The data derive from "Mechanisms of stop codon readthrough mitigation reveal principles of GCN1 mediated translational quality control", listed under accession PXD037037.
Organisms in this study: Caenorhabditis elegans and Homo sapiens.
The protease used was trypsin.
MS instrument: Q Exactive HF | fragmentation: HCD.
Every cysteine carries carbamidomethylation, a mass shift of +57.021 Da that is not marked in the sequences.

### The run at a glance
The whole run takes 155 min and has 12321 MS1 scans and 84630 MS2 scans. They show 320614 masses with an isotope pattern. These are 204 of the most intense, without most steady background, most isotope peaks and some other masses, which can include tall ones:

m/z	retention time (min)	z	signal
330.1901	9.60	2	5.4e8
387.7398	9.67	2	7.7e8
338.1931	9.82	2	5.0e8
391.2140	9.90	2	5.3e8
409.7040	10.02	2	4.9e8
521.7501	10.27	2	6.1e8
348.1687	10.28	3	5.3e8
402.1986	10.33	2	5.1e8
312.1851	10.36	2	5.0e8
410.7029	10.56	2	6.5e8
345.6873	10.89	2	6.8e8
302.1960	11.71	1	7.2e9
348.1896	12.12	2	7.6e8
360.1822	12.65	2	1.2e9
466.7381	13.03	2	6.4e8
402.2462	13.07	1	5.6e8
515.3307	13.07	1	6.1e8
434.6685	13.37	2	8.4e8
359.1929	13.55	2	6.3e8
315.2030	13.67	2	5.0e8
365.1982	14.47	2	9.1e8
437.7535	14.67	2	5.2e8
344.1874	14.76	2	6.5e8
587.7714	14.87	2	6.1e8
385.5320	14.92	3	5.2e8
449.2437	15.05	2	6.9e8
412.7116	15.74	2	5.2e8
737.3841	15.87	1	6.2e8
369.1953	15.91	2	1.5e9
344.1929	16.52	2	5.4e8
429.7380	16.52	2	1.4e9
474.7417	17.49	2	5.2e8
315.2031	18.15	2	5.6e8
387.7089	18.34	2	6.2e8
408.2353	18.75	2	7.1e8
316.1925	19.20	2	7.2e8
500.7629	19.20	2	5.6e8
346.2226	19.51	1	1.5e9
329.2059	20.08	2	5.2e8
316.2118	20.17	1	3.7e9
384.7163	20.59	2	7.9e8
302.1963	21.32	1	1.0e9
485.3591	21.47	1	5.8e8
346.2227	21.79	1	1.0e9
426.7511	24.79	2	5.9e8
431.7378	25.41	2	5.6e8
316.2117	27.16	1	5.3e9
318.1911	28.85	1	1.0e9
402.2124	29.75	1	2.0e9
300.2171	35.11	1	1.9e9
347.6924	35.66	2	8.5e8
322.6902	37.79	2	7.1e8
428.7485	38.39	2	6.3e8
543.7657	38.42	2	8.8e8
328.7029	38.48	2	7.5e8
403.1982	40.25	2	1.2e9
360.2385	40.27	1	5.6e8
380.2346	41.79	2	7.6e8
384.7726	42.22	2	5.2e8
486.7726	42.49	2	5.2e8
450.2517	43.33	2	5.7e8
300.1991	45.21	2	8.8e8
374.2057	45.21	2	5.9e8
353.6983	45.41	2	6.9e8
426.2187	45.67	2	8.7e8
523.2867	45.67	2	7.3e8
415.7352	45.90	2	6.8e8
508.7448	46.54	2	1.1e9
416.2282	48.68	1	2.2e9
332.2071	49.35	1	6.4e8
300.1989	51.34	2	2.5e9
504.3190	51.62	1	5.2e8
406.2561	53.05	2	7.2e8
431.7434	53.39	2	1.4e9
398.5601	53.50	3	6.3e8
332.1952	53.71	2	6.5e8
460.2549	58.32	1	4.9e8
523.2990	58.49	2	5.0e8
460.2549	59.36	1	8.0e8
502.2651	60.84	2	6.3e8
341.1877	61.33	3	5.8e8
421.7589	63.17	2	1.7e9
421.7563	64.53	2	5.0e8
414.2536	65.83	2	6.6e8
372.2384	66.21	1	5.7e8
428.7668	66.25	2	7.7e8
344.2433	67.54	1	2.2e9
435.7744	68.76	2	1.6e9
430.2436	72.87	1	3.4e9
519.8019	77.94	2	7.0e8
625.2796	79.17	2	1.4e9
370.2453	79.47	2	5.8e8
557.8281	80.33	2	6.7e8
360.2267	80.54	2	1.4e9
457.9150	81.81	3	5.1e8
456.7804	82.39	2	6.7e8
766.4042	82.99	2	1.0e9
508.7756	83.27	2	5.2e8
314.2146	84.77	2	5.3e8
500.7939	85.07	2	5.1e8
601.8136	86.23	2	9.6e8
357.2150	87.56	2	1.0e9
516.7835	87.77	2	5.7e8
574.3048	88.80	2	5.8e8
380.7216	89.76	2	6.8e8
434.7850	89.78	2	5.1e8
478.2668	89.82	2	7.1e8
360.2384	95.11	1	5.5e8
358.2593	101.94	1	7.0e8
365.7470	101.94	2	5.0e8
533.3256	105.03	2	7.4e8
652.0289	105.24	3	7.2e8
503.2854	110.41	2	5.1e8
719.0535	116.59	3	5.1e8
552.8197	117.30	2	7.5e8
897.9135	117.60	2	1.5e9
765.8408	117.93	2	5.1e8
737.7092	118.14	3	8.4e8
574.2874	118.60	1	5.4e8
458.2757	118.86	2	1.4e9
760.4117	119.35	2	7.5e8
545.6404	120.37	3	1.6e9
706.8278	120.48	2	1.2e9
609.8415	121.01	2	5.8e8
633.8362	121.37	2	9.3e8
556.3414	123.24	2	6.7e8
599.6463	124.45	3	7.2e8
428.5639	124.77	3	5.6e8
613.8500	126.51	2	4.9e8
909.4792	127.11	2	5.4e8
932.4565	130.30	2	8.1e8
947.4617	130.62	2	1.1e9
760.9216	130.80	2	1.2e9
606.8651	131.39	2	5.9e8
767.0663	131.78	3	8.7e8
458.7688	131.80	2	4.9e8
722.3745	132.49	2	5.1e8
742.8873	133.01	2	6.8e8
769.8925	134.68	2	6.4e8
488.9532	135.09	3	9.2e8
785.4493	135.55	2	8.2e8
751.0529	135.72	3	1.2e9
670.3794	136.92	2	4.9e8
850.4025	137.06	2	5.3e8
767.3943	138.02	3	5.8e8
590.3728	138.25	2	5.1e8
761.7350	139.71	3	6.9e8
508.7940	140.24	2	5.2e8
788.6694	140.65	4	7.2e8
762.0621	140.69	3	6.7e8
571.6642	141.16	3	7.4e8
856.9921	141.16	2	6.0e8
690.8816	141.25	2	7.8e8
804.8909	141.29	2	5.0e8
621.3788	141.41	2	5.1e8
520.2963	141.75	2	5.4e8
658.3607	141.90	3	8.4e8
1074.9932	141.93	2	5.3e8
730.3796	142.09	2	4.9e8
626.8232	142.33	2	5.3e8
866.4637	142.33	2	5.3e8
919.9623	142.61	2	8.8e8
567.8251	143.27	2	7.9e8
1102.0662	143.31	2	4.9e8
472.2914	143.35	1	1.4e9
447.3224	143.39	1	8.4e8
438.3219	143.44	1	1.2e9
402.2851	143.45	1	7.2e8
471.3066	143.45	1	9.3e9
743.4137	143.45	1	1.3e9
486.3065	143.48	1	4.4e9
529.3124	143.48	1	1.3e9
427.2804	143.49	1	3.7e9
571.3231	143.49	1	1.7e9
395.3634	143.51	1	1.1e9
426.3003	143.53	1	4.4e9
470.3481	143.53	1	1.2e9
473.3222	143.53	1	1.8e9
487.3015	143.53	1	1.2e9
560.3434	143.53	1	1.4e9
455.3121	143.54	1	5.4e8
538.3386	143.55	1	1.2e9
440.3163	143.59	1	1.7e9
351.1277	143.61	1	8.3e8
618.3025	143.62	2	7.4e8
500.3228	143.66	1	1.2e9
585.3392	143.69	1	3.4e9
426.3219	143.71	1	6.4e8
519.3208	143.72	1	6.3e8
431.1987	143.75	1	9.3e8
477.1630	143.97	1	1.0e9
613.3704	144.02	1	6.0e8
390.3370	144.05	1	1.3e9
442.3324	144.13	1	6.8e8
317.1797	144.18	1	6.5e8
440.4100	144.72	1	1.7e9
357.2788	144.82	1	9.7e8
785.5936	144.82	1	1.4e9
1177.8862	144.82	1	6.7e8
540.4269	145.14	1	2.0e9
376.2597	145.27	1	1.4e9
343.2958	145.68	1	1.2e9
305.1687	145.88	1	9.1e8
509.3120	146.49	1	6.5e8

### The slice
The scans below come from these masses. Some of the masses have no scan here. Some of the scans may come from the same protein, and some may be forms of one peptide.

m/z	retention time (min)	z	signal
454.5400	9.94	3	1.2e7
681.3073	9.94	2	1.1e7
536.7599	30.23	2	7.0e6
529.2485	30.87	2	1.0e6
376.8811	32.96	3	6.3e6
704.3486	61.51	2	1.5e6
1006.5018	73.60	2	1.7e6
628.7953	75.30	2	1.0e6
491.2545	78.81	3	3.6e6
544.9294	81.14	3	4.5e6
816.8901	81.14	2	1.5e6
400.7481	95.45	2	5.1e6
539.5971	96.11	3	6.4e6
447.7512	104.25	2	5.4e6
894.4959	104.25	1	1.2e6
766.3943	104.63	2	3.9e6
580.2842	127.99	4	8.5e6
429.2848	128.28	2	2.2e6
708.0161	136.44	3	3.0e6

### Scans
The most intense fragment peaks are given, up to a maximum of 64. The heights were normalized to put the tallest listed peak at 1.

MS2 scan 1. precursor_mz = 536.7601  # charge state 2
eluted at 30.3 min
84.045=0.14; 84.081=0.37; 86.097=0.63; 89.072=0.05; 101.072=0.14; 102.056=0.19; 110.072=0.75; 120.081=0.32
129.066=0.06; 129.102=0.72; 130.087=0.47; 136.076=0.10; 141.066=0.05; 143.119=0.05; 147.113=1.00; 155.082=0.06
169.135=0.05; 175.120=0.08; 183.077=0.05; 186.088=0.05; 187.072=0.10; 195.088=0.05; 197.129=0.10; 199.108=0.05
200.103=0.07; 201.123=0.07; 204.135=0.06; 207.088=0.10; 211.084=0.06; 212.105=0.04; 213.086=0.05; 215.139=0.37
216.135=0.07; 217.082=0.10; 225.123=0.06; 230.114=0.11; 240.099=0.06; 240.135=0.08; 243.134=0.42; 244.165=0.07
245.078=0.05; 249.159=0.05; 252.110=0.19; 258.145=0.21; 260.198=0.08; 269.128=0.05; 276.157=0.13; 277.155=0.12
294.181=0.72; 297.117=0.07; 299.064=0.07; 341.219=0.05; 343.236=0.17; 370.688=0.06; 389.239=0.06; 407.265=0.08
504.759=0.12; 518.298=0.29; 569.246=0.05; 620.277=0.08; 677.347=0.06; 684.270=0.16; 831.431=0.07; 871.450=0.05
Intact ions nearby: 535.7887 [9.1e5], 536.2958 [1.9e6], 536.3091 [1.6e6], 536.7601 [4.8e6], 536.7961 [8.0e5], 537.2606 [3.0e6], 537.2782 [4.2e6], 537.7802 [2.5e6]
Best match: HNM(ox)GIDIEK 99%
From: T-complex protein 1 subunit beta (cct-2, P47207)
Peak assignments:
* 84.045 = immonium E-H2O
* 84.081 = immonium K-NH3
* 86.097 = immonium L/I
* 102.056 = immonium E
* 110.072 = immonium H
* 129.102 = y_1-H2O
* 130.087 = y_1-NH3
* 147.113 = y_1
* 252.110 = b_2
* 258.145 = y_2-H2O
* 276.157 = y_2
* 389.239 = y_3
* 504.759 = parent-CH4SO^2
* 569.246 = b_5
* 620.277 = b_6-CH4SO
* 684.270 = b_6
* 871.450 = y_8-CH4SO

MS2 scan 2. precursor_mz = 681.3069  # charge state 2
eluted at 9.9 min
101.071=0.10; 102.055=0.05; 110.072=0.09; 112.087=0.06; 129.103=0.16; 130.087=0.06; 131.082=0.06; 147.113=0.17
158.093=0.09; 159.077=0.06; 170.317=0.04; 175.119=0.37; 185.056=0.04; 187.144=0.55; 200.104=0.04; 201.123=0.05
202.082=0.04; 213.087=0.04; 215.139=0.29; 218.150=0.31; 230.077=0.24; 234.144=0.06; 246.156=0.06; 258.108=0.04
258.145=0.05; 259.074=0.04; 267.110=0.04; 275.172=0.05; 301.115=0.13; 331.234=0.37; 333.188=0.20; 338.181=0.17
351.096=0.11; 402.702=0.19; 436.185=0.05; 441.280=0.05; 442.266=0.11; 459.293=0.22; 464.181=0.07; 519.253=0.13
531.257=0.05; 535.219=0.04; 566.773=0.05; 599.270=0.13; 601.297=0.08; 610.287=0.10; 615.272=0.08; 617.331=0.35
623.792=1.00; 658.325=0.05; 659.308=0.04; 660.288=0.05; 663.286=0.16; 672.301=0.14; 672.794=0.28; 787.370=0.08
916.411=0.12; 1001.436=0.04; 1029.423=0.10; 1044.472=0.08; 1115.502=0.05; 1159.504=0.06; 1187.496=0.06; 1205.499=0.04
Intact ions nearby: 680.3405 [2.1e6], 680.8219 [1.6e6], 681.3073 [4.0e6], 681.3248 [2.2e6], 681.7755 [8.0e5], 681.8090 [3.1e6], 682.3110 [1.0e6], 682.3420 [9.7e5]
Best match: DNAQEERGESAR 99%
From: T-complex protein 1 subunit beta (cct-2, P47207)
Peak assignments:
* 101.071 = immonium Q
* 102.055 = immonium E
* 112.087 = immonium R-NH3
* 131.082 = int. SA-CO
* 158.093 = y_1-NH3
* 159.077 = int. SA
* 175.119 = y_1
* 200.104 = int. AQ
* 202.082 = a_2
* 230.077 = b_2
* 246.156 = y_2
* 258.108 = int. QE
* 301.115 = b_3
* 333.188 = y_3
* 338.181 = y_6^2
* 402.702 = y_7^2
* 519.253 = y_5
* 531.257 = y_9^2
* 566.773 = y_10^2
* 623.792 = y_11^2
* 658.325 = y_6-NH3
* 672.301 = parent-H2O^2
* 672.794 = parent-NH3^2
* 787.370 = y_7-NH3
* 916.411 = y_8-NH3
* 1001.436 = a_9
* 1029.423 = b_9
* 1044.472 = y_9-NH3
* 1115.502 = y_10-NH3
* 1159.504 = a_11
* 1187.496 = b_11

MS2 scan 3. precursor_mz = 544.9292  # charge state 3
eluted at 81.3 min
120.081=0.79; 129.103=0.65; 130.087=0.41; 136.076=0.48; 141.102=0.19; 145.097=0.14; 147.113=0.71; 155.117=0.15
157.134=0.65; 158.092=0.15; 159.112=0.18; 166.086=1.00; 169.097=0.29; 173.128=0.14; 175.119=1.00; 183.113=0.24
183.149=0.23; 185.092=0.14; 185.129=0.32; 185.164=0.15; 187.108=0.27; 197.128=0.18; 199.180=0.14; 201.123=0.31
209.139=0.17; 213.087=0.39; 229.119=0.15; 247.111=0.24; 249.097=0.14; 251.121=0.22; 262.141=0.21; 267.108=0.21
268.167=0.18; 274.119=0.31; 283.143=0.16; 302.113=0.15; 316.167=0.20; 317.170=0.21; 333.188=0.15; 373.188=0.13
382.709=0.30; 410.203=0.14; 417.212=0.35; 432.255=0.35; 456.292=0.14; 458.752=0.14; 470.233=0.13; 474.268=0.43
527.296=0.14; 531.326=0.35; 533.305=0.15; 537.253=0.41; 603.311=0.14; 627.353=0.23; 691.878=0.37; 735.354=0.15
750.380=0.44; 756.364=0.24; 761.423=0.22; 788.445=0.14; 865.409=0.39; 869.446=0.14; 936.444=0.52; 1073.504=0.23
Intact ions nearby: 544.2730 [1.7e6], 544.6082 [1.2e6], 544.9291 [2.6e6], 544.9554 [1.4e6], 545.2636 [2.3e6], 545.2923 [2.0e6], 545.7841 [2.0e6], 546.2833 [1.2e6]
Best match: VM(ox)AIEHADFEGIER 99%
From: T-complex protein 1 subunit beta (cct-2, P47207)
Peak assignments:
* 120.081 = immonium F
* 158.092 = y_1-NH3
* 175.119 = y_1
* 183.113 = b_2-CH4SO
* 247.111 = b_2
* 474.268 = y_4
* 537.253 = y_9^2
* 603.311 = y_5
* 750.380 = y_6
* 865.409 = y_7
* 936.444 = y_8
* 1073.504 = y_9

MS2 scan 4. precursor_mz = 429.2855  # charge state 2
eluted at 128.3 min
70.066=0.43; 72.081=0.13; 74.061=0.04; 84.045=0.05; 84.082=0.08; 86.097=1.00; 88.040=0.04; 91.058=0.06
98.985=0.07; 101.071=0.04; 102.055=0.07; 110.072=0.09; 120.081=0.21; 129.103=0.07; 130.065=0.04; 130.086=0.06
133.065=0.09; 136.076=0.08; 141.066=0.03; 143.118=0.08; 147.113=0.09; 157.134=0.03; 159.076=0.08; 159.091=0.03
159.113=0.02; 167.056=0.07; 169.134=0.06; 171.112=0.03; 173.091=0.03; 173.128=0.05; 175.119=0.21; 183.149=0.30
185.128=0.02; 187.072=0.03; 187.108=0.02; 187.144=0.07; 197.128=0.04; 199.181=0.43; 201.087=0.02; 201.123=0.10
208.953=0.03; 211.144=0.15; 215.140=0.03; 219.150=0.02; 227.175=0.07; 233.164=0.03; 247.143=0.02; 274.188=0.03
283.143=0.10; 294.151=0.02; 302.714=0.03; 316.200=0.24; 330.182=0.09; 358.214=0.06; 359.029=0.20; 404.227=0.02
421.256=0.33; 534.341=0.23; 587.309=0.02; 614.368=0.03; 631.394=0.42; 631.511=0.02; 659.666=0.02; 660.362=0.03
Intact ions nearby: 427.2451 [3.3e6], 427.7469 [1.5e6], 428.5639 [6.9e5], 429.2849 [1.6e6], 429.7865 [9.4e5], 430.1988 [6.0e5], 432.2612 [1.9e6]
Best match: LIPLFVR 95%
From: Non-lysosomal glucosylceramidase (CELE_R08F11.1, O01893)
Peak assignments:
* 70.066 = immonium P
* 72.081 = immonium V
* 86.097 = immonium L/I
* 120.081 = immonium F
* 175.119 = y_1
* 183.149 = int. IP-CO
* 199.181 = a_2
* 211.144 = int. IP
* 219.150 = int. FV-CO
* 227.175 = b_2
* 247.143 = int. FV
* 274.188 = y_2
* 316.200 = y_5^2
* 358.214 = int. PLF
* 404.227 = y_3-NH3
* 421.256 = y_3
* 534.341 = y_4
* 614.368 = y_5-NH3
* 631.394 = y_5

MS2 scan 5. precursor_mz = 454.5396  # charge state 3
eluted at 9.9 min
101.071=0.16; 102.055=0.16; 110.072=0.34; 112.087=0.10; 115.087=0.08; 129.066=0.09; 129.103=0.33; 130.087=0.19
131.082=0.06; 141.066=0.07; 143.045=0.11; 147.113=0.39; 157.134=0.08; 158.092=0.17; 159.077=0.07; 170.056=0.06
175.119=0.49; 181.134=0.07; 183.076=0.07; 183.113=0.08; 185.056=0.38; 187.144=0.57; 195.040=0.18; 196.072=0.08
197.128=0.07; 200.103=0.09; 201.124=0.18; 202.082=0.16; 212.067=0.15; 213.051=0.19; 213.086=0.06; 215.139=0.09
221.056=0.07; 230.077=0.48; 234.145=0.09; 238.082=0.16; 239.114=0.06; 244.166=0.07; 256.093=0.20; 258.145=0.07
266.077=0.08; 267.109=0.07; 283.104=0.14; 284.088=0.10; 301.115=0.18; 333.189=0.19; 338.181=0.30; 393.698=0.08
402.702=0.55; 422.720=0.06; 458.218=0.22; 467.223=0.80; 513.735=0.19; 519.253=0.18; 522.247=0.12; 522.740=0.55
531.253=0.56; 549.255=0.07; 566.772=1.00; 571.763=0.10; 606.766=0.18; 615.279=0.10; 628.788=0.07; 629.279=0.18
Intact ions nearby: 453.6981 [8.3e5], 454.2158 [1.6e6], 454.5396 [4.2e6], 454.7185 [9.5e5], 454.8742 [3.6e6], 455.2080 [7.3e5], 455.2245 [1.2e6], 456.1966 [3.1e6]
Same neutral mass as scan 2, in a different charge state and at about the same time. The peaks in common include that scan's b_3, y_1, y_3, y_5, y_6^2, y_7^2, y_9^2 and y_10^2.
Best match: DNAQEERGESAR 99%
From: T-complex protein 1 subunit beta (cct-2, P47207)
Peak assignments:
* 101.071 = immonium Q
* 102.055 = immonium E
* 112.087 = immonium R-NH3
* 131.082 = int. SA-CO
* 141.066 = int. SA-H2O
* 158.092 = y_1-NH3
* 159.077 = int. SA
* 175.119 = y_1
* 200.103 = int. AQ
* 202.082 = a_2
* 212.067 = b_2-H2O
* 213.051 = b_2-NH3
* 230.077 = b_2
* 283.104 = b_3-H2O
* 284.088 = b_3-NH3
* 301.115 = b_3
* 333.189 = y_3
* 338.181 = y_6^2
* 393.698 = y_7-H2O^2
* 402.702 = y_7^2
* 458.218 = y_8-H2O^2
* 467.223 = y_8^2
* 519.253 = y_5
* 522.247 = y_9-H2O^2
* 522.740 = y_9-NH3^2
* 531.253 = y_9^2
* 566.772 = y_10^2
* 615.279 = y_11-NH3^2

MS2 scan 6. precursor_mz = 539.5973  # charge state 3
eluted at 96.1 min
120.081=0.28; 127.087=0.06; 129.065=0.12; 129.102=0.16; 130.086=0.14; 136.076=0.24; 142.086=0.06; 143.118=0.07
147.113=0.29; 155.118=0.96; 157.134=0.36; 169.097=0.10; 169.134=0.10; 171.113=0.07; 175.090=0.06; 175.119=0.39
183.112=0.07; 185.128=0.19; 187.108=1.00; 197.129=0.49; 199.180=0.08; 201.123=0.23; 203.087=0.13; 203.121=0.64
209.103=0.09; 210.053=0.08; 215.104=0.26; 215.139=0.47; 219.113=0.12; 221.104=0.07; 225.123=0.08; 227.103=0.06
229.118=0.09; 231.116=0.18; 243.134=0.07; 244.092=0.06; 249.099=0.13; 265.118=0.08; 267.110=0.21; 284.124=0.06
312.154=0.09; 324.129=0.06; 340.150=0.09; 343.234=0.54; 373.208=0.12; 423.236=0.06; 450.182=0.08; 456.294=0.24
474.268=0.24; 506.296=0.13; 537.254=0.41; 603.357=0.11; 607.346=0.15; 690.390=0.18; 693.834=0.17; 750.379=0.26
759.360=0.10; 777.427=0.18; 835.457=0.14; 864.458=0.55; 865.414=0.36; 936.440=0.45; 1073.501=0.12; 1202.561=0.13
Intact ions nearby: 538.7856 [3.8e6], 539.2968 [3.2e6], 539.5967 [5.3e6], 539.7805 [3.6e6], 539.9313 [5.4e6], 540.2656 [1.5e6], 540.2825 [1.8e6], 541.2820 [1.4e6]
Against scan 3, the neutral mass is about 16.00 Da lighter. The peaks in common include scan 3's y_1, y_4, y_6, y_7, y_8, y_9 and y_9^2. Moved by the same mass: that scan's b_2 to 231.116.
Best match: VMAIEHADFEGIER 99%
From: T-complex protein 1 subunit beta (cct-2, P47207)
Peak assignments:
* 120.081 = immonium F
* 175.119 = y_1
* 203.121 = a_2
* 231.116 = b_2
* 324.129 = int. HAD
* 474.268 = y_4
* 537.254 = y_9^2
* 693.834 = y_12^2
* 750.379 = y_6
* 759.360 = y_13^2
* 865.414 = y_7
* 936.440 = y_8
* 1073.501 = y_9
* 1202.561 = y_10

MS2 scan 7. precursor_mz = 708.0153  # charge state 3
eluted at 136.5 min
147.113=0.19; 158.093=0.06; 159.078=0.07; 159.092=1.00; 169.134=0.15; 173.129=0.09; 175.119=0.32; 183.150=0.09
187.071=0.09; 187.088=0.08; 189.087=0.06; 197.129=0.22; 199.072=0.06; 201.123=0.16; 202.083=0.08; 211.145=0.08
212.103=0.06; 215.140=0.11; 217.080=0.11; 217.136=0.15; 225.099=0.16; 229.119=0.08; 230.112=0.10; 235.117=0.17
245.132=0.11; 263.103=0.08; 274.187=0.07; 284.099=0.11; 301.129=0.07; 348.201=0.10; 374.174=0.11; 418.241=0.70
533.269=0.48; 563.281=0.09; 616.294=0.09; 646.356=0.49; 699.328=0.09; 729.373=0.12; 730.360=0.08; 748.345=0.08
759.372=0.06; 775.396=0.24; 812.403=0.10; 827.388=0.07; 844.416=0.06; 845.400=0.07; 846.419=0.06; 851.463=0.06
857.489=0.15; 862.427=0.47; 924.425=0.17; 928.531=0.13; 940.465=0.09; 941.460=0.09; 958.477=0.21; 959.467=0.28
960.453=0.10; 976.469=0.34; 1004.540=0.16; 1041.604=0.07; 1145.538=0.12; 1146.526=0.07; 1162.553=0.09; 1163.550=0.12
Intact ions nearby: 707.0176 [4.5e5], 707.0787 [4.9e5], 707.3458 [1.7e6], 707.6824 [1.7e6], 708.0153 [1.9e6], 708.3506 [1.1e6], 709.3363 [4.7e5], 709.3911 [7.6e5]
Best match: IPHSFFTQWNSELDGSVR isolated at M+2 99%
From: Kinesin-like protein (zen-4, Q8MQ03)
Peak assignments:
* 158.093 = y_1-NH3
* 159.092 = immonium W
* 175.119 = y_1
* 183.150 = a_2
* 189.087 = int. SE-CO
* 199.072 = int. SE-H2O
* 201.123 = int. LD-CO
* 202.083 = int. NS
* 211.145 = b_2
* 212.103 = int. TQ-H2O
* 217.080 = int. SE
* 225.099 = int. HS
* 229.119 = int. LD
* 230.112 = int. TQ
* 235.117 = int. PH
* 274.187 = y_2
* 301.129 = int. WN
* 348.201 = b_3
* 418.241 = y_4
* 533.269 = y_5
* 646.356 = y_6
* 729.373 = b_6
* 775.396 = y_7
* 812.403 = b_7-H2O
* 844.416 = y_8-H2O
* 845.400 = y_8-NH3
* 862.427 = y_8
* 940.465 = b_8-H2O
* 941.460 = b_8-NH3
* 958.477 = b_8
* 976.469 = y_9
* 1162.553 = y_10
* 1163.550 = y_10 M+1

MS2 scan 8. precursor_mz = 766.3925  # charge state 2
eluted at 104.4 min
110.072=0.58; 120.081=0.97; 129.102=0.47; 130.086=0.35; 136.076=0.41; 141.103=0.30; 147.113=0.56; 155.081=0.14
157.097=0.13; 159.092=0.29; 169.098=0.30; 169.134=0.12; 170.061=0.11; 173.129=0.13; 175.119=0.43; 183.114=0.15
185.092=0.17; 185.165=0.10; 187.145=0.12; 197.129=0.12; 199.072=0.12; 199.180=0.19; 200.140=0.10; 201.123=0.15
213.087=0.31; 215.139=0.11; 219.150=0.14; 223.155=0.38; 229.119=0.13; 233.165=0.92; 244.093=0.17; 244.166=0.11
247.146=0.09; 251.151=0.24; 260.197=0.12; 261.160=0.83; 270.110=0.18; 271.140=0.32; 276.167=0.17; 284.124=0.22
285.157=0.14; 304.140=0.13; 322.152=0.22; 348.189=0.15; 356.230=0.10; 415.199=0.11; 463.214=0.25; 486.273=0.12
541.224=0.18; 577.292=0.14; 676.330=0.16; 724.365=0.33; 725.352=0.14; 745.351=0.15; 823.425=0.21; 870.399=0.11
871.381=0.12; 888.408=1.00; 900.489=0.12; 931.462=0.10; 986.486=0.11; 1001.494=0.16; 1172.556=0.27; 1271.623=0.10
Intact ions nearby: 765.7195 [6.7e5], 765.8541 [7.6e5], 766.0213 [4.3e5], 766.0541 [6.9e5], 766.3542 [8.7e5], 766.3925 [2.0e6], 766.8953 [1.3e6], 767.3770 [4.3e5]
Best match: LFVGNLPDNVDSNK 99%
From: RNA-binding protein rnp-1 (rnp-1, Q10667)
Peak assignments:
* 120.081 = immonium F
* 129.102 = y_1-H2O
* 130.086 = y_1-NH3
* 147.113 = y_1
* 233.165 = a_2
* 261.160 = b_2
* 271.140 = int. VGN
* 285.157 = int. GNL
* 348.189 = y_3
* 463.214 = y_4
* 541.224 = int. PDNVD
* 676.330 = y_6
* 870.399 = y_8-H2O
* 871.381 = y_8-NH3
* 888.408 = y_8
* 1001.494 = y_9
* 1172.556 = y_11
* 1271.623 = b_12

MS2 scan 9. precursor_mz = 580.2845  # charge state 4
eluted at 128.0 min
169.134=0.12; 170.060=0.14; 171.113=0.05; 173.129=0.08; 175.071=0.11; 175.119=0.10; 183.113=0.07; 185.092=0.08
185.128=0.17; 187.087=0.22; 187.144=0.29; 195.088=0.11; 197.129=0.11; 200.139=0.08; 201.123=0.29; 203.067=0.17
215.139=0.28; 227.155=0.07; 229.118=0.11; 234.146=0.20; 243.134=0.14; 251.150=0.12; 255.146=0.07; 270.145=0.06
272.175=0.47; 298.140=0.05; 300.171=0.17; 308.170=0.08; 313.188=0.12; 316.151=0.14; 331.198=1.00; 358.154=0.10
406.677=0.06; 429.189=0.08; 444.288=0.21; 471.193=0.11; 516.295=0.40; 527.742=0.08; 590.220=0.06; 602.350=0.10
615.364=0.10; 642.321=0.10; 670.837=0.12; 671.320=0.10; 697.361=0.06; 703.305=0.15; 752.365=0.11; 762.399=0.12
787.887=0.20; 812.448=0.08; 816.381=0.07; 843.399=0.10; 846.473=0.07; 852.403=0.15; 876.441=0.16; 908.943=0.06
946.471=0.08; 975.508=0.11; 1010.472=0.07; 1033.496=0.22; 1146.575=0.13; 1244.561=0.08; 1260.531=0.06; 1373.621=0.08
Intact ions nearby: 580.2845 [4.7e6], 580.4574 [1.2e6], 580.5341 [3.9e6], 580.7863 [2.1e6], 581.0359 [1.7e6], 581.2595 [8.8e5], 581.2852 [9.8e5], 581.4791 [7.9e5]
Best match: LWSDLEAYGHLSSYDHLPSK 99%
From: Non-lysosomal glucosylceramidase (CELE_R08F11.1, O01893)
Peak assignments:
* 234.146 = y_2
* 272.175 = a_2
* 298.140 = int. SDL-H2O
* 300.171 = b_2
* 308.170 = int. GHL
* 313.188 = y_3-H2O
* 316.151 = int. SDL
* 331.198 = y_3
* 358.154 = int. YGH
* 429.189 = int. AYGH
* 444.288 = y_4
* 642.321 = y_11^2
* 670.837 = y_12^2
* 752.365 = y_13^2
* 787.887 = y_14^2
* 843.399 = y_15-H2O^2
* 852.403 = y_15^2
* 908.943 = y_16^2
* 946.471 = y_8
* 1033.496 = y_9
* 1146.575 = y_10

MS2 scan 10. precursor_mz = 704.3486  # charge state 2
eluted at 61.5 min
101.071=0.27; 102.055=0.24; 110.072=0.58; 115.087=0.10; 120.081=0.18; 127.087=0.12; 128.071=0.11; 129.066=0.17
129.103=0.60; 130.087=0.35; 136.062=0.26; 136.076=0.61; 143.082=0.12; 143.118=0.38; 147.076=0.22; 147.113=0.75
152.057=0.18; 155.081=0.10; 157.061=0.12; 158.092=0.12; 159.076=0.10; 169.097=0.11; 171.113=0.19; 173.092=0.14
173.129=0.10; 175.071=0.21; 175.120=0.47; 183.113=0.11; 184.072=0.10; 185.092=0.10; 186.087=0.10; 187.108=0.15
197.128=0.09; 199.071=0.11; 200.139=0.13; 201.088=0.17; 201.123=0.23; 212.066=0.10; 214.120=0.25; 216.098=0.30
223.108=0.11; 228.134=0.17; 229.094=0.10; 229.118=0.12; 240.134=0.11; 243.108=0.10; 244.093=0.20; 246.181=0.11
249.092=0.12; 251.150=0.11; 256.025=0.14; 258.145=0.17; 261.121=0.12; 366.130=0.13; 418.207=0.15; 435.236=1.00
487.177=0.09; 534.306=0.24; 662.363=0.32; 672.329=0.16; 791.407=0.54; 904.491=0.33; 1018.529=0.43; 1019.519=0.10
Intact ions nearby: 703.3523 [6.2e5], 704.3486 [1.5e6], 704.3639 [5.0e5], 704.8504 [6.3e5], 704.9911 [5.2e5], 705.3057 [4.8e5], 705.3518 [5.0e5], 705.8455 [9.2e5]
Best match: SSSQNLEQVPYR 99%
From: Kinesin-like protein (zen-4, Q8MQ03)
Peak assignments:
* 101.071 = immonium Q
* 102.055 = immonium E
* 136.076 = immonium Y
* 147.076 = a_2
* 157.061 = b_2-H2O
* 158.092 = y_1-NH3
* 175.071 = b_2
* 175.120 = y_1
* 244.093 = b_3-H2O
* 418.207 = y_3-NH3
* 435.236 = y_3
* 487.177 = b_5-NH3
* 534.306 = y_4
* 662.363 = y_5
* 791.407 = y_6
* 904.491 = y_7
* 1018.529 = y_8

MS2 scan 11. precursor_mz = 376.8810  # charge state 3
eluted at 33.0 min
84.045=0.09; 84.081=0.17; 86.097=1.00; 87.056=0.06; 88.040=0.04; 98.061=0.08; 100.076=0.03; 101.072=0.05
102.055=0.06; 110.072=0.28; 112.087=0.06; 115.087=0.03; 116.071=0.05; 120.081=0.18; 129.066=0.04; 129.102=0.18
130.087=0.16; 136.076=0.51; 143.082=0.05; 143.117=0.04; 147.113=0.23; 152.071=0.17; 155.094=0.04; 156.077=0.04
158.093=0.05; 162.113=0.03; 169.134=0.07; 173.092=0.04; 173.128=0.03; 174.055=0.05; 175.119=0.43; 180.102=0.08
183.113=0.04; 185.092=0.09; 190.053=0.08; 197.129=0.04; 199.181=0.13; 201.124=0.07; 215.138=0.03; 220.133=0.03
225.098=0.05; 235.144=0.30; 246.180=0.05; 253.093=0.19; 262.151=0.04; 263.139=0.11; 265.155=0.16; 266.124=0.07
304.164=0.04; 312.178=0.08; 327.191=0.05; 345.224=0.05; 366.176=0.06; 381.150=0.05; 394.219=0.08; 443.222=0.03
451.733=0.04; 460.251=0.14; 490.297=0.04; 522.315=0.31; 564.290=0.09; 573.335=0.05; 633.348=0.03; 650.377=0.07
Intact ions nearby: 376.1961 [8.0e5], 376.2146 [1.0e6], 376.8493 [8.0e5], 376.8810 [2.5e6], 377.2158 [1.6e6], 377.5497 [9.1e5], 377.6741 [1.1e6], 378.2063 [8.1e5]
Best match: LLDHQPLHR 99%
From: Kinesin-like protein (zen-4, Q8MQ03)
Peak assignments:
* 84.045 = immonium Q-NH3
* 86.097 = immonium L/I
* 88.040 = immonium D
* 101.072 = immonium Q
* 110.072 = immonium H
* 112.087 = immonium R-NH3
* 158.093 = y_1-NH3
* 175.119 = y_1
* 199.181 = a_2
* 304.164 = b_5^2
* 312.178 = y_2
* 366.176 = int. LDH
* 381.150 = int. DHQ
* 394.219 = y_6^2
* 443.222 = y_7-NH3^2
* 451.733 = y_7^2
* 522.315 = y_4
* 633.348 = y_5-NH3
* 650.377 = y_5

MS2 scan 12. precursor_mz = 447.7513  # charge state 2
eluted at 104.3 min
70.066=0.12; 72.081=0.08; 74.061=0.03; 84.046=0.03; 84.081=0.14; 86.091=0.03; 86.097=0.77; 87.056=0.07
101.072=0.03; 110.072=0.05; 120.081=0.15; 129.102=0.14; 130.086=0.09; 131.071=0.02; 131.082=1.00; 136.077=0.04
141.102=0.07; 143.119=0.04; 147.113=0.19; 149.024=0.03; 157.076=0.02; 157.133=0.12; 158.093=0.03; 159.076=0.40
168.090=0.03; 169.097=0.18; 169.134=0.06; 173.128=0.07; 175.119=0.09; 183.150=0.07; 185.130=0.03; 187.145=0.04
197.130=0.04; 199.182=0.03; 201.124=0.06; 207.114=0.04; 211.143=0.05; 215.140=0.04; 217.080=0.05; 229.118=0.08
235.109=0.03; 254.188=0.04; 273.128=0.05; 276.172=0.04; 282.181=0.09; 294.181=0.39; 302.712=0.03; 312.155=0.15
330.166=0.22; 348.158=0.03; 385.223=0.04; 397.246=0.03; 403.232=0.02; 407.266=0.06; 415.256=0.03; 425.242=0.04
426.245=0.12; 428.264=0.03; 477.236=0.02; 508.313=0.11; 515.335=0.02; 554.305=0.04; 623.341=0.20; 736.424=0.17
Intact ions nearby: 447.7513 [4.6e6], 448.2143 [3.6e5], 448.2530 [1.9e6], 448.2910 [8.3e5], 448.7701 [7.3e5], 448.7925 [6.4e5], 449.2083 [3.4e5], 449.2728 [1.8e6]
Best match: SALDTIFK 99%
From: Non-lysosomal glucosylceramidase (CELE_R08F11.1, O01893)
Peak assignments:
* 74.061 = immonium T
* 84.081 = immonium K-NH3
* 86.097 = immonium L/I
* 120.081 = immonium F
* 129.102 = y_1-H2O
* 130.086 = y_1-NH3
* 131.082 = a_2
* 147.113 = y_1
* 157.133 = int. AL-CO
* 159.076 = b_2
* 185.130 = int. AL
* 187.145 = int. TI-CO
* 197.130 = int. TI-H2O
* 201.124 = int. LD-CO
* 215.140 = int. TI
* 217.080 = int. DT
* 229.118 = int. LD
* 276.172 = y_2-H2O
* 294.181 = y_2
* 312.155 = int. LDT-H2O
* 330.166 = int. LDT
* 407.266 = y_3
* 477.236 = int. DTIF
* 508.313 = y_4
* 623.341 = y_5
* 736.424 = y_6

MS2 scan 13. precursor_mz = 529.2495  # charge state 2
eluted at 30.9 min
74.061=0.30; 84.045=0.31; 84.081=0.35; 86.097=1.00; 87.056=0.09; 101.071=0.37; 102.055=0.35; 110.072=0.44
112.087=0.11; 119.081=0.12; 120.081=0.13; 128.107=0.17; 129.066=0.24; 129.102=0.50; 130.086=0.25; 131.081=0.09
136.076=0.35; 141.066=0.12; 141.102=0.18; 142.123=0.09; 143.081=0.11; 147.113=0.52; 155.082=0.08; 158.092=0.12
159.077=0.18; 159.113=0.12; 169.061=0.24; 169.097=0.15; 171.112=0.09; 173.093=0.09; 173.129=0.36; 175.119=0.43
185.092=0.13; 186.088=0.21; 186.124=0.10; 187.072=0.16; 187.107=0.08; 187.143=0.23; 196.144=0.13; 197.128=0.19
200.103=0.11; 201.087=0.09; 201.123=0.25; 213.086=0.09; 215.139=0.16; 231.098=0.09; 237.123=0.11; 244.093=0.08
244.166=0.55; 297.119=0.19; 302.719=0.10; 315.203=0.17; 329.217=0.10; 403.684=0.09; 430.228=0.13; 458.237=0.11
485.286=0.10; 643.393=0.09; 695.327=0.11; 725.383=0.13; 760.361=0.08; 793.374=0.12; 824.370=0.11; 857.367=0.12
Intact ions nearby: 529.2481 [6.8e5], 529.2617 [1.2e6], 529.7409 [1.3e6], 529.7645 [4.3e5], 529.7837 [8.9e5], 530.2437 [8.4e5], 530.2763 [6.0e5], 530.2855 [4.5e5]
Best match: VTGDYEM(ox)VK 90%
From: Major facilitator superfamily (MFS) profile domain-containing protein (C01B4.7, G5EDZ6)
Peak assignments:
* 74.061 = immonium T
* 84.045 = immonium E-H2O
* 84.081 = immonium K-NH3
* 102.055 = immonium E
* 129.102 = y_1-H2O
* 130.086 = y_1-NH3
* 136.076 = immonium Y
* 147.113 = y_1
* 173.129 = a_2
* 201.123 = b_2
* 329.217 = y_3-CH4SO
* 793.374 = y_7-CH4SO
* 857.367 = y_7

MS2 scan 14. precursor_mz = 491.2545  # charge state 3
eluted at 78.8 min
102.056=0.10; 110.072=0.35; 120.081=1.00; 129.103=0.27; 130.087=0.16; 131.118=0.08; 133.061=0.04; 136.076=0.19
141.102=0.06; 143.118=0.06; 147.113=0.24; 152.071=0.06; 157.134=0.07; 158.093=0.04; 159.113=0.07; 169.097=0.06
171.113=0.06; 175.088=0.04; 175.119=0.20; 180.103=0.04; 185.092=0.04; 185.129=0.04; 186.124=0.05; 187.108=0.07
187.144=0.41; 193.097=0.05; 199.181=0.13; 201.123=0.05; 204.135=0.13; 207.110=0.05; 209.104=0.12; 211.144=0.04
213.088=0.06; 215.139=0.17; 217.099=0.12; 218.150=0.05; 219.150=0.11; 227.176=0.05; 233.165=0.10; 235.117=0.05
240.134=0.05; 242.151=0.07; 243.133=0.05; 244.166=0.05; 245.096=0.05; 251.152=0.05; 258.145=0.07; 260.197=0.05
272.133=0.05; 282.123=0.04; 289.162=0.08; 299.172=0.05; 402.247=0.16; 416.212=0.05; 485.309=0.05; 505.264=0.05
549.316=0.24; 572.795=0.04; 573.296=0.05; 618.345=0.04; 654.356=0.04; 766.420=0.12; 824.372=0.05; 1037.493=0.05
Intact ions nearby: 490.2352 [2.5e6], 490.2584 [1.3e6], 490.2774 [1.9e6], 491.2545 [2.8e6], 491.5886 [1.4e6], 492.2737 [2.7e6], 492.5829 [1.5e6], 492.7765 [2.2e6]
Best match: ILAHN(deam)CNVFINR 55%; ILAHNCN(deam)VFINR 40%
From: T-complex protein 1 subunit beta (cct-2, P47207)
Peak assignments (first sequence):
* 110.072 = immonium H
* 120.081 = immonium F
* 158.093 = y_1-NH3
* 175.119 = y_1
* 199.181 = a_2
* 227.176 = b_2
* 272.133 = y_2-NH3
* 289.162 = y_2
* 402.247 = y_3
* 549.316 = y_4
* 824.372 = b_7
* 1037.493 = y_8

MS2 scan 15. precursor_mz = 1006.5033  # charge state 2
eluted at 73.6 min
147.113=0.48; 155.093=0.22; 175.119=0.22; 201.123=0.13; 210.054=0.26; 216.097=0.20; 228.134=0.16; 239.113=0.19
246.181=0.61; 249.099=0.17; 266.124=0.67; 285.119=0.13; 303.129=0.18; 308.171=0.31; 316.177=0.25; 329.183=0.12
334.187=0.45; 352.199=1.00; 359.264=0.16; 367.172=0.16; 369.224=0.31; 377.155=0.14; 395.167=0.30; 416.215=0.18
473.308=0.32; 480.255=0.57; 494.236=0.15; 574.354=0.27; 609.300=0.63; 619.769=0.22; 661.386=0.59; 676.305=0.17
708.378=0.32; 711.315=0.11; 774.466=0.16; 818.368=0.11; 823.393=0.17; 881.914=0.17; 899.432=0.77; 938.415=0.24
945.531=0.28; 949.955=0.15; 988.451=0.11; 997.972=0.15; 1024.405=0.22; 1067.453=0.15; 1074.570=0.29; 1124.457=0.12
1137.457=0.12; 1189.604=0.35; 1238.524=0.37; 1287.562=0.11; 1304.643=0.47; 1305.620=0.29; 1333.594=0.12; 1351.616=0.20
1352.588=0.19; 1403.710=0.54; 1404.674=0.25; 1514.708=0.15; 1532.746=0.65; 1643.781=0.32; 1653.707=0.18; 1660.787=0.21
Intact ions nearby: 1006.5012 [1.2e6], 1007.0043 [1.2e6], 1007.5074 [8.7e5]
Best match: LTHQEVDDEGNISTNIVK 99%
From: Kinesin-like protein (zen-4, Q8MQ03)
Peak assignments:
* 147.113 = y_1
* 201.123 = int. IS
* 216.097 = int. TN
* 228.134 = int. NI
* 239.113 = int. TH
* 246.181 = y_2
* 266.124 = int. HQ
* 285.119 = int. STN-H2O
* 303.129 = int. STN
* 329.183 = int. TNI
* 334.187 = b_3-H2O
* 352.199 = b_3
* 359.264 = y_3
* 367.172 = int. THQ
* 377.155 = int. HQE-H2O
* 395.167 = int. HQE
* 416.215 = int. NIST
* 473.308 = y_4
* 480.255 = b_4
* 494.236 = int. HQEV
* 574.354 = y_5
* 609.300 = b_5
* 619.769 = b_11^2
* 661.386 = y_6
* 676.305 = b_12^2
* 708.378 = b_6
* 711.315 = b_13-NH3^2
* 774.466 = y_7
* 818.368 = b_15-H2O^2
* 823.393 = b_7
* 899.432 = y_16^2
* 938.415 = b_8
* 945.531 = y_9
* 949.955 = y_17^2
* 997.972 = parent-NH3^2
* 1067.453 = b_9
* 1074.570 = y_10
* 1189.604 = y_11
* 1238.524 = b_11
* 1304.643 = y_12
* 1333.594 = b_12-H2O
* 1351.616 = b_12
* 1403.710 = y_13
* 1514.708 = y_14-H2O
* 1532.746 = y_14
* 1643.781 = y_15-NH3
* 1653.707 = b_15
* 1660.787 = y_15

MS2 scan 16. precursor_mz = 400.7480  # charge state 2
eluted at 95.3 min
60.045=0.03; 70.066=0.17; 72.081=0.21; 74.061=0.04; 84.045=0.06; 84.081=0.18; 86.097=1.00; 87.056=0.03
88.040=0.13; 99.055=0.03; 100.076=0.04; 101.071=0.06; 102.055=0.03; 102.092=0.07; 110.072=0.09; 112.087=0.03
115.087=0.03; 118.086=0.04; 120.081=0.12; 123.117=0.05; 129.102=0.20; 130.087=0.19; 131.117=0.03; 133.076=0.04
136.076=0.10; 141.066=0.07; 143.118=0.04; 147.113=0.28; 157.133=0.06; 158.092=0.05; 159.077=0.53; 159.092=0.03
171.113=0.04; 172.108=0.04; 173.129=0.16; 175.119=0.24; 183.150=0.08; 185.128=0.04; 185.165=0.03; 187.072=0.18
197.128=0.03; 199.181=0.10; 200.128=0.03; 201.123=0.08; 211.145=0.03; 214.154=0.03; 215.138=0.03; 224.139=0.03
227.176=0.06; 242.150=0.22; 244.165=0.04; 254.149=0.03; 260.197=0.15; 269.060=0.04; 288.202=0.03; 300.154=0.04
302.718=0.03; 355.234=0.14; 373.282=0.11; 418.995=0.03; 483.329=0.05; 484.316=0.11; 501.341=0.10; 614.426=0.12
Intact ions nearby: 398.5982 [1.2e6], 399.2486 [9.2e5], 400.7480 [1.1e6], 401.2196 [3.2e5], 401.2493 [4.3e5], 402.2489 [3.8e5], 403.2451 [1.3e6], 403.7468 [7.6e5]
Best match: DALQLLK 40%; DAIQIIK 40%
From: T-complex protein 1 subunit beta (cct-2, P47207)
Peak assignments (first sequence):
* 84.045 = immonium Q-NH3
* 84.081 = immonium K-NH3
* 86.097 = immonium L/I
* 88.040 = a_1
* 101.071 = immonium Q
* 129.102 = y_1-H2O
* 130.087 = y_1-NH3
* 147.113 = y_1
* 157.133 = int. AL-CO
* 159.077 = a_2
* 185.128 = int. AL
* 187.072 = b_2
* 199.181 = int. LL-CO
* 214.154 = int. LQ-CO
* 227.176 = int. LL
* 242.150 = int. LQ
* 260.197 = y_2
* 300.154 = b_3
* 355.234 = int. LQL
* 373.282 = y_3
* 483.329 = y_4-H2O
* 484.316 = y_4-NH3
* 501.341 = y_4
* 614.426 = y_5

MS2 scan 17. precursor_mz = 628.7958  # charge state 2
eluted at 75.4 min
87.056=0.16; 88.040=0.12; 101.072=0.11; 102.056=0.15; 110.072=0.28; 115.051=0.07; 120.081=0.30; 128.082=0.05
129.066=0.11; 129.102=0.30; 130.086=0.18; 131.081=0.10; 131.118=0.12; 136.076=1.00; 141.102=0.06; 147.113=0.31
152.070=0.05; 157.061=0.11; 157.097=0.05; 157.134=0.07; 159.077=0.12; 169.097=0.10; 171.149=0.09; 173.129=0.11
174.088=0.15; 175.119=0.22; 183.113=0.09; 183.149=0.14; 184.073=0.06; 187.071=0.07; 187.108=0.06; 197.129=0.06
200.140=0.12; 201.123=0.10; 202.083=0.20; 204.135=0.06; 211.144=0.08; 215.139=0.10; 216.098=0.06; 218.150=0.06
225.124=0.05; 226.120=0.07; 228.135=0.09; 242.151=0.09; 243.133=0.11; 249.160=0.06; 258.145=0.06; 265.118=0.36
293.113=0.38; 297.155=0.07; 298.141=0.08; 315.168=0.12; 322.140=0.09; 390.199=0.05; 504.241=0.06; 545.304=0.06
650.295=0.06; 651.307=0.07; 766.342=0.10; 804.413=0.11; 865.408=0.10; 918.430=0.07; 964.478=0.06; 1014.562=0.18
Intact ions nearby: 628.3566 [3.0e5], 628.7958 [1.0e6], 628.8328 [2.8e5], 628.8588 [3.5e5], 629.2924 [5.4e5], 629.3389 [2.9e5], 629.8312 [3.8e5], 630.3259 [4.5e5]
Best match: YEVVDFNNEK 99%
From: Queuine tRNA-ribosyltransferase accessory subunit 2 (tgt-2, Q9NEU3)
Peak assignments:
* 87.056 = immonium N
* 88.040 = immonium D
* 102.056 = immonium E
* 120.081 = immonium F
* 129.102 = y_1-H2O
* 130.086 = y_1-NH3
* 136.076 = immonium Y
* 147.113 = y_1
* 258.145 = y_2-H2O
* 265.118 = a_2
* 293.113 = b_2
* 390.199 = y_3
* 504.241 = y_4
* 651.307 = y_5
* 766.342 = y_6
* 865.408 = y_7
* 964.478 = y_8

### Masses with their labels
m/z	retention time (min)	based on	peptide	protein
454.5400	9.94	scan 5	DNAQEERGESAR	cct-2
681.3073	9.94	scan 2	DNAQEERGESAR	cct-2
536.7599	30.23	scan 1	HNM(ox)GIDIEK	cct-2
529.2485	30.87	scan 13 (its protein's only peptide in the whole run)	VTGDYEM(ox)VK	C01B4.7 (rests on one peptide)
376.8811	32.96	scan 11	LLDHQPLHR	zen-4
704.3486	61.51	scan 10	SSSQNLEQVPYR	zen-4
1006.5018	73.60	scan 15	LTHQEVDDEGNISTNIVK	zen-4
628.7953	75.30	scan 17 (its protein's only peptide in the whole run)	YEVVDFNNEK	tgt-2 (rests on one peptide)
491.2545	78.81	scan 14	ILAHN(deam)CNVFINR (site uncertain)	cct-2
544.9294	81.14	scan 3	VM(ox)AIEHADFEGIER	cct-2
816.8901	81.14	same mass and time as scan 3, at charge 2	VM(ox)AIEHADFEGIER	cct-2
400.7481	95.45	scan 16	DALQLLK (I or L uncertain)	cct-2
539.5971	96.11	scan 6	VMAIEHADFEGIER	cct-2
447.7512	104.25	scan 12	SALDTIFK	Non-lysosomal glucosylceramidase (O01893)
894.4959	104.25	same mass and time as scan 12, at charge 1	SALDTIFK	Non-lysosomal glucosylceramidase (O01893)
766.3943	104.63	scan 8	LFVGNLPDNVDSNK	rnp-1
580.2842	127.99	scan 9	LWSDLEAYGHLSSYDHLPSK	Non-lysosomal glucosylceramidase (O01893)
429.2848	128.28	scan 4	LIPLFVR	Non-lysosomal glucosylceramidase (O01893)
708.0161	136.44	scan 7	IPHSFFTQWNSELDGSVR isolated at M+2	zen-4

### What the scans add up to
- Scans 1, 2, 3, 5, 6, 14 and 16: 5 peptides of T-complex protein 1 subunit beta (cct-2, P47207). These scans cover residues 9-20, 191-197, 276-287, 303-316 and 468-476 of its 529 residues.
- Scans 4, 9 and 12: 3 peptides of Non-lysosomal glucosylceramidase (CELE_R08F11.1, O01893). These scans cover residues 41-47, 289-308 and 703-710 of its 819 residues.
- Scans 7, 10, 11 and 15: 4 peptides of Kinesin-like protein (zen-4, Q8MQ03). These scans cover residues 370-381, 442-459, 688-696 and 730-747 of its 787 residues.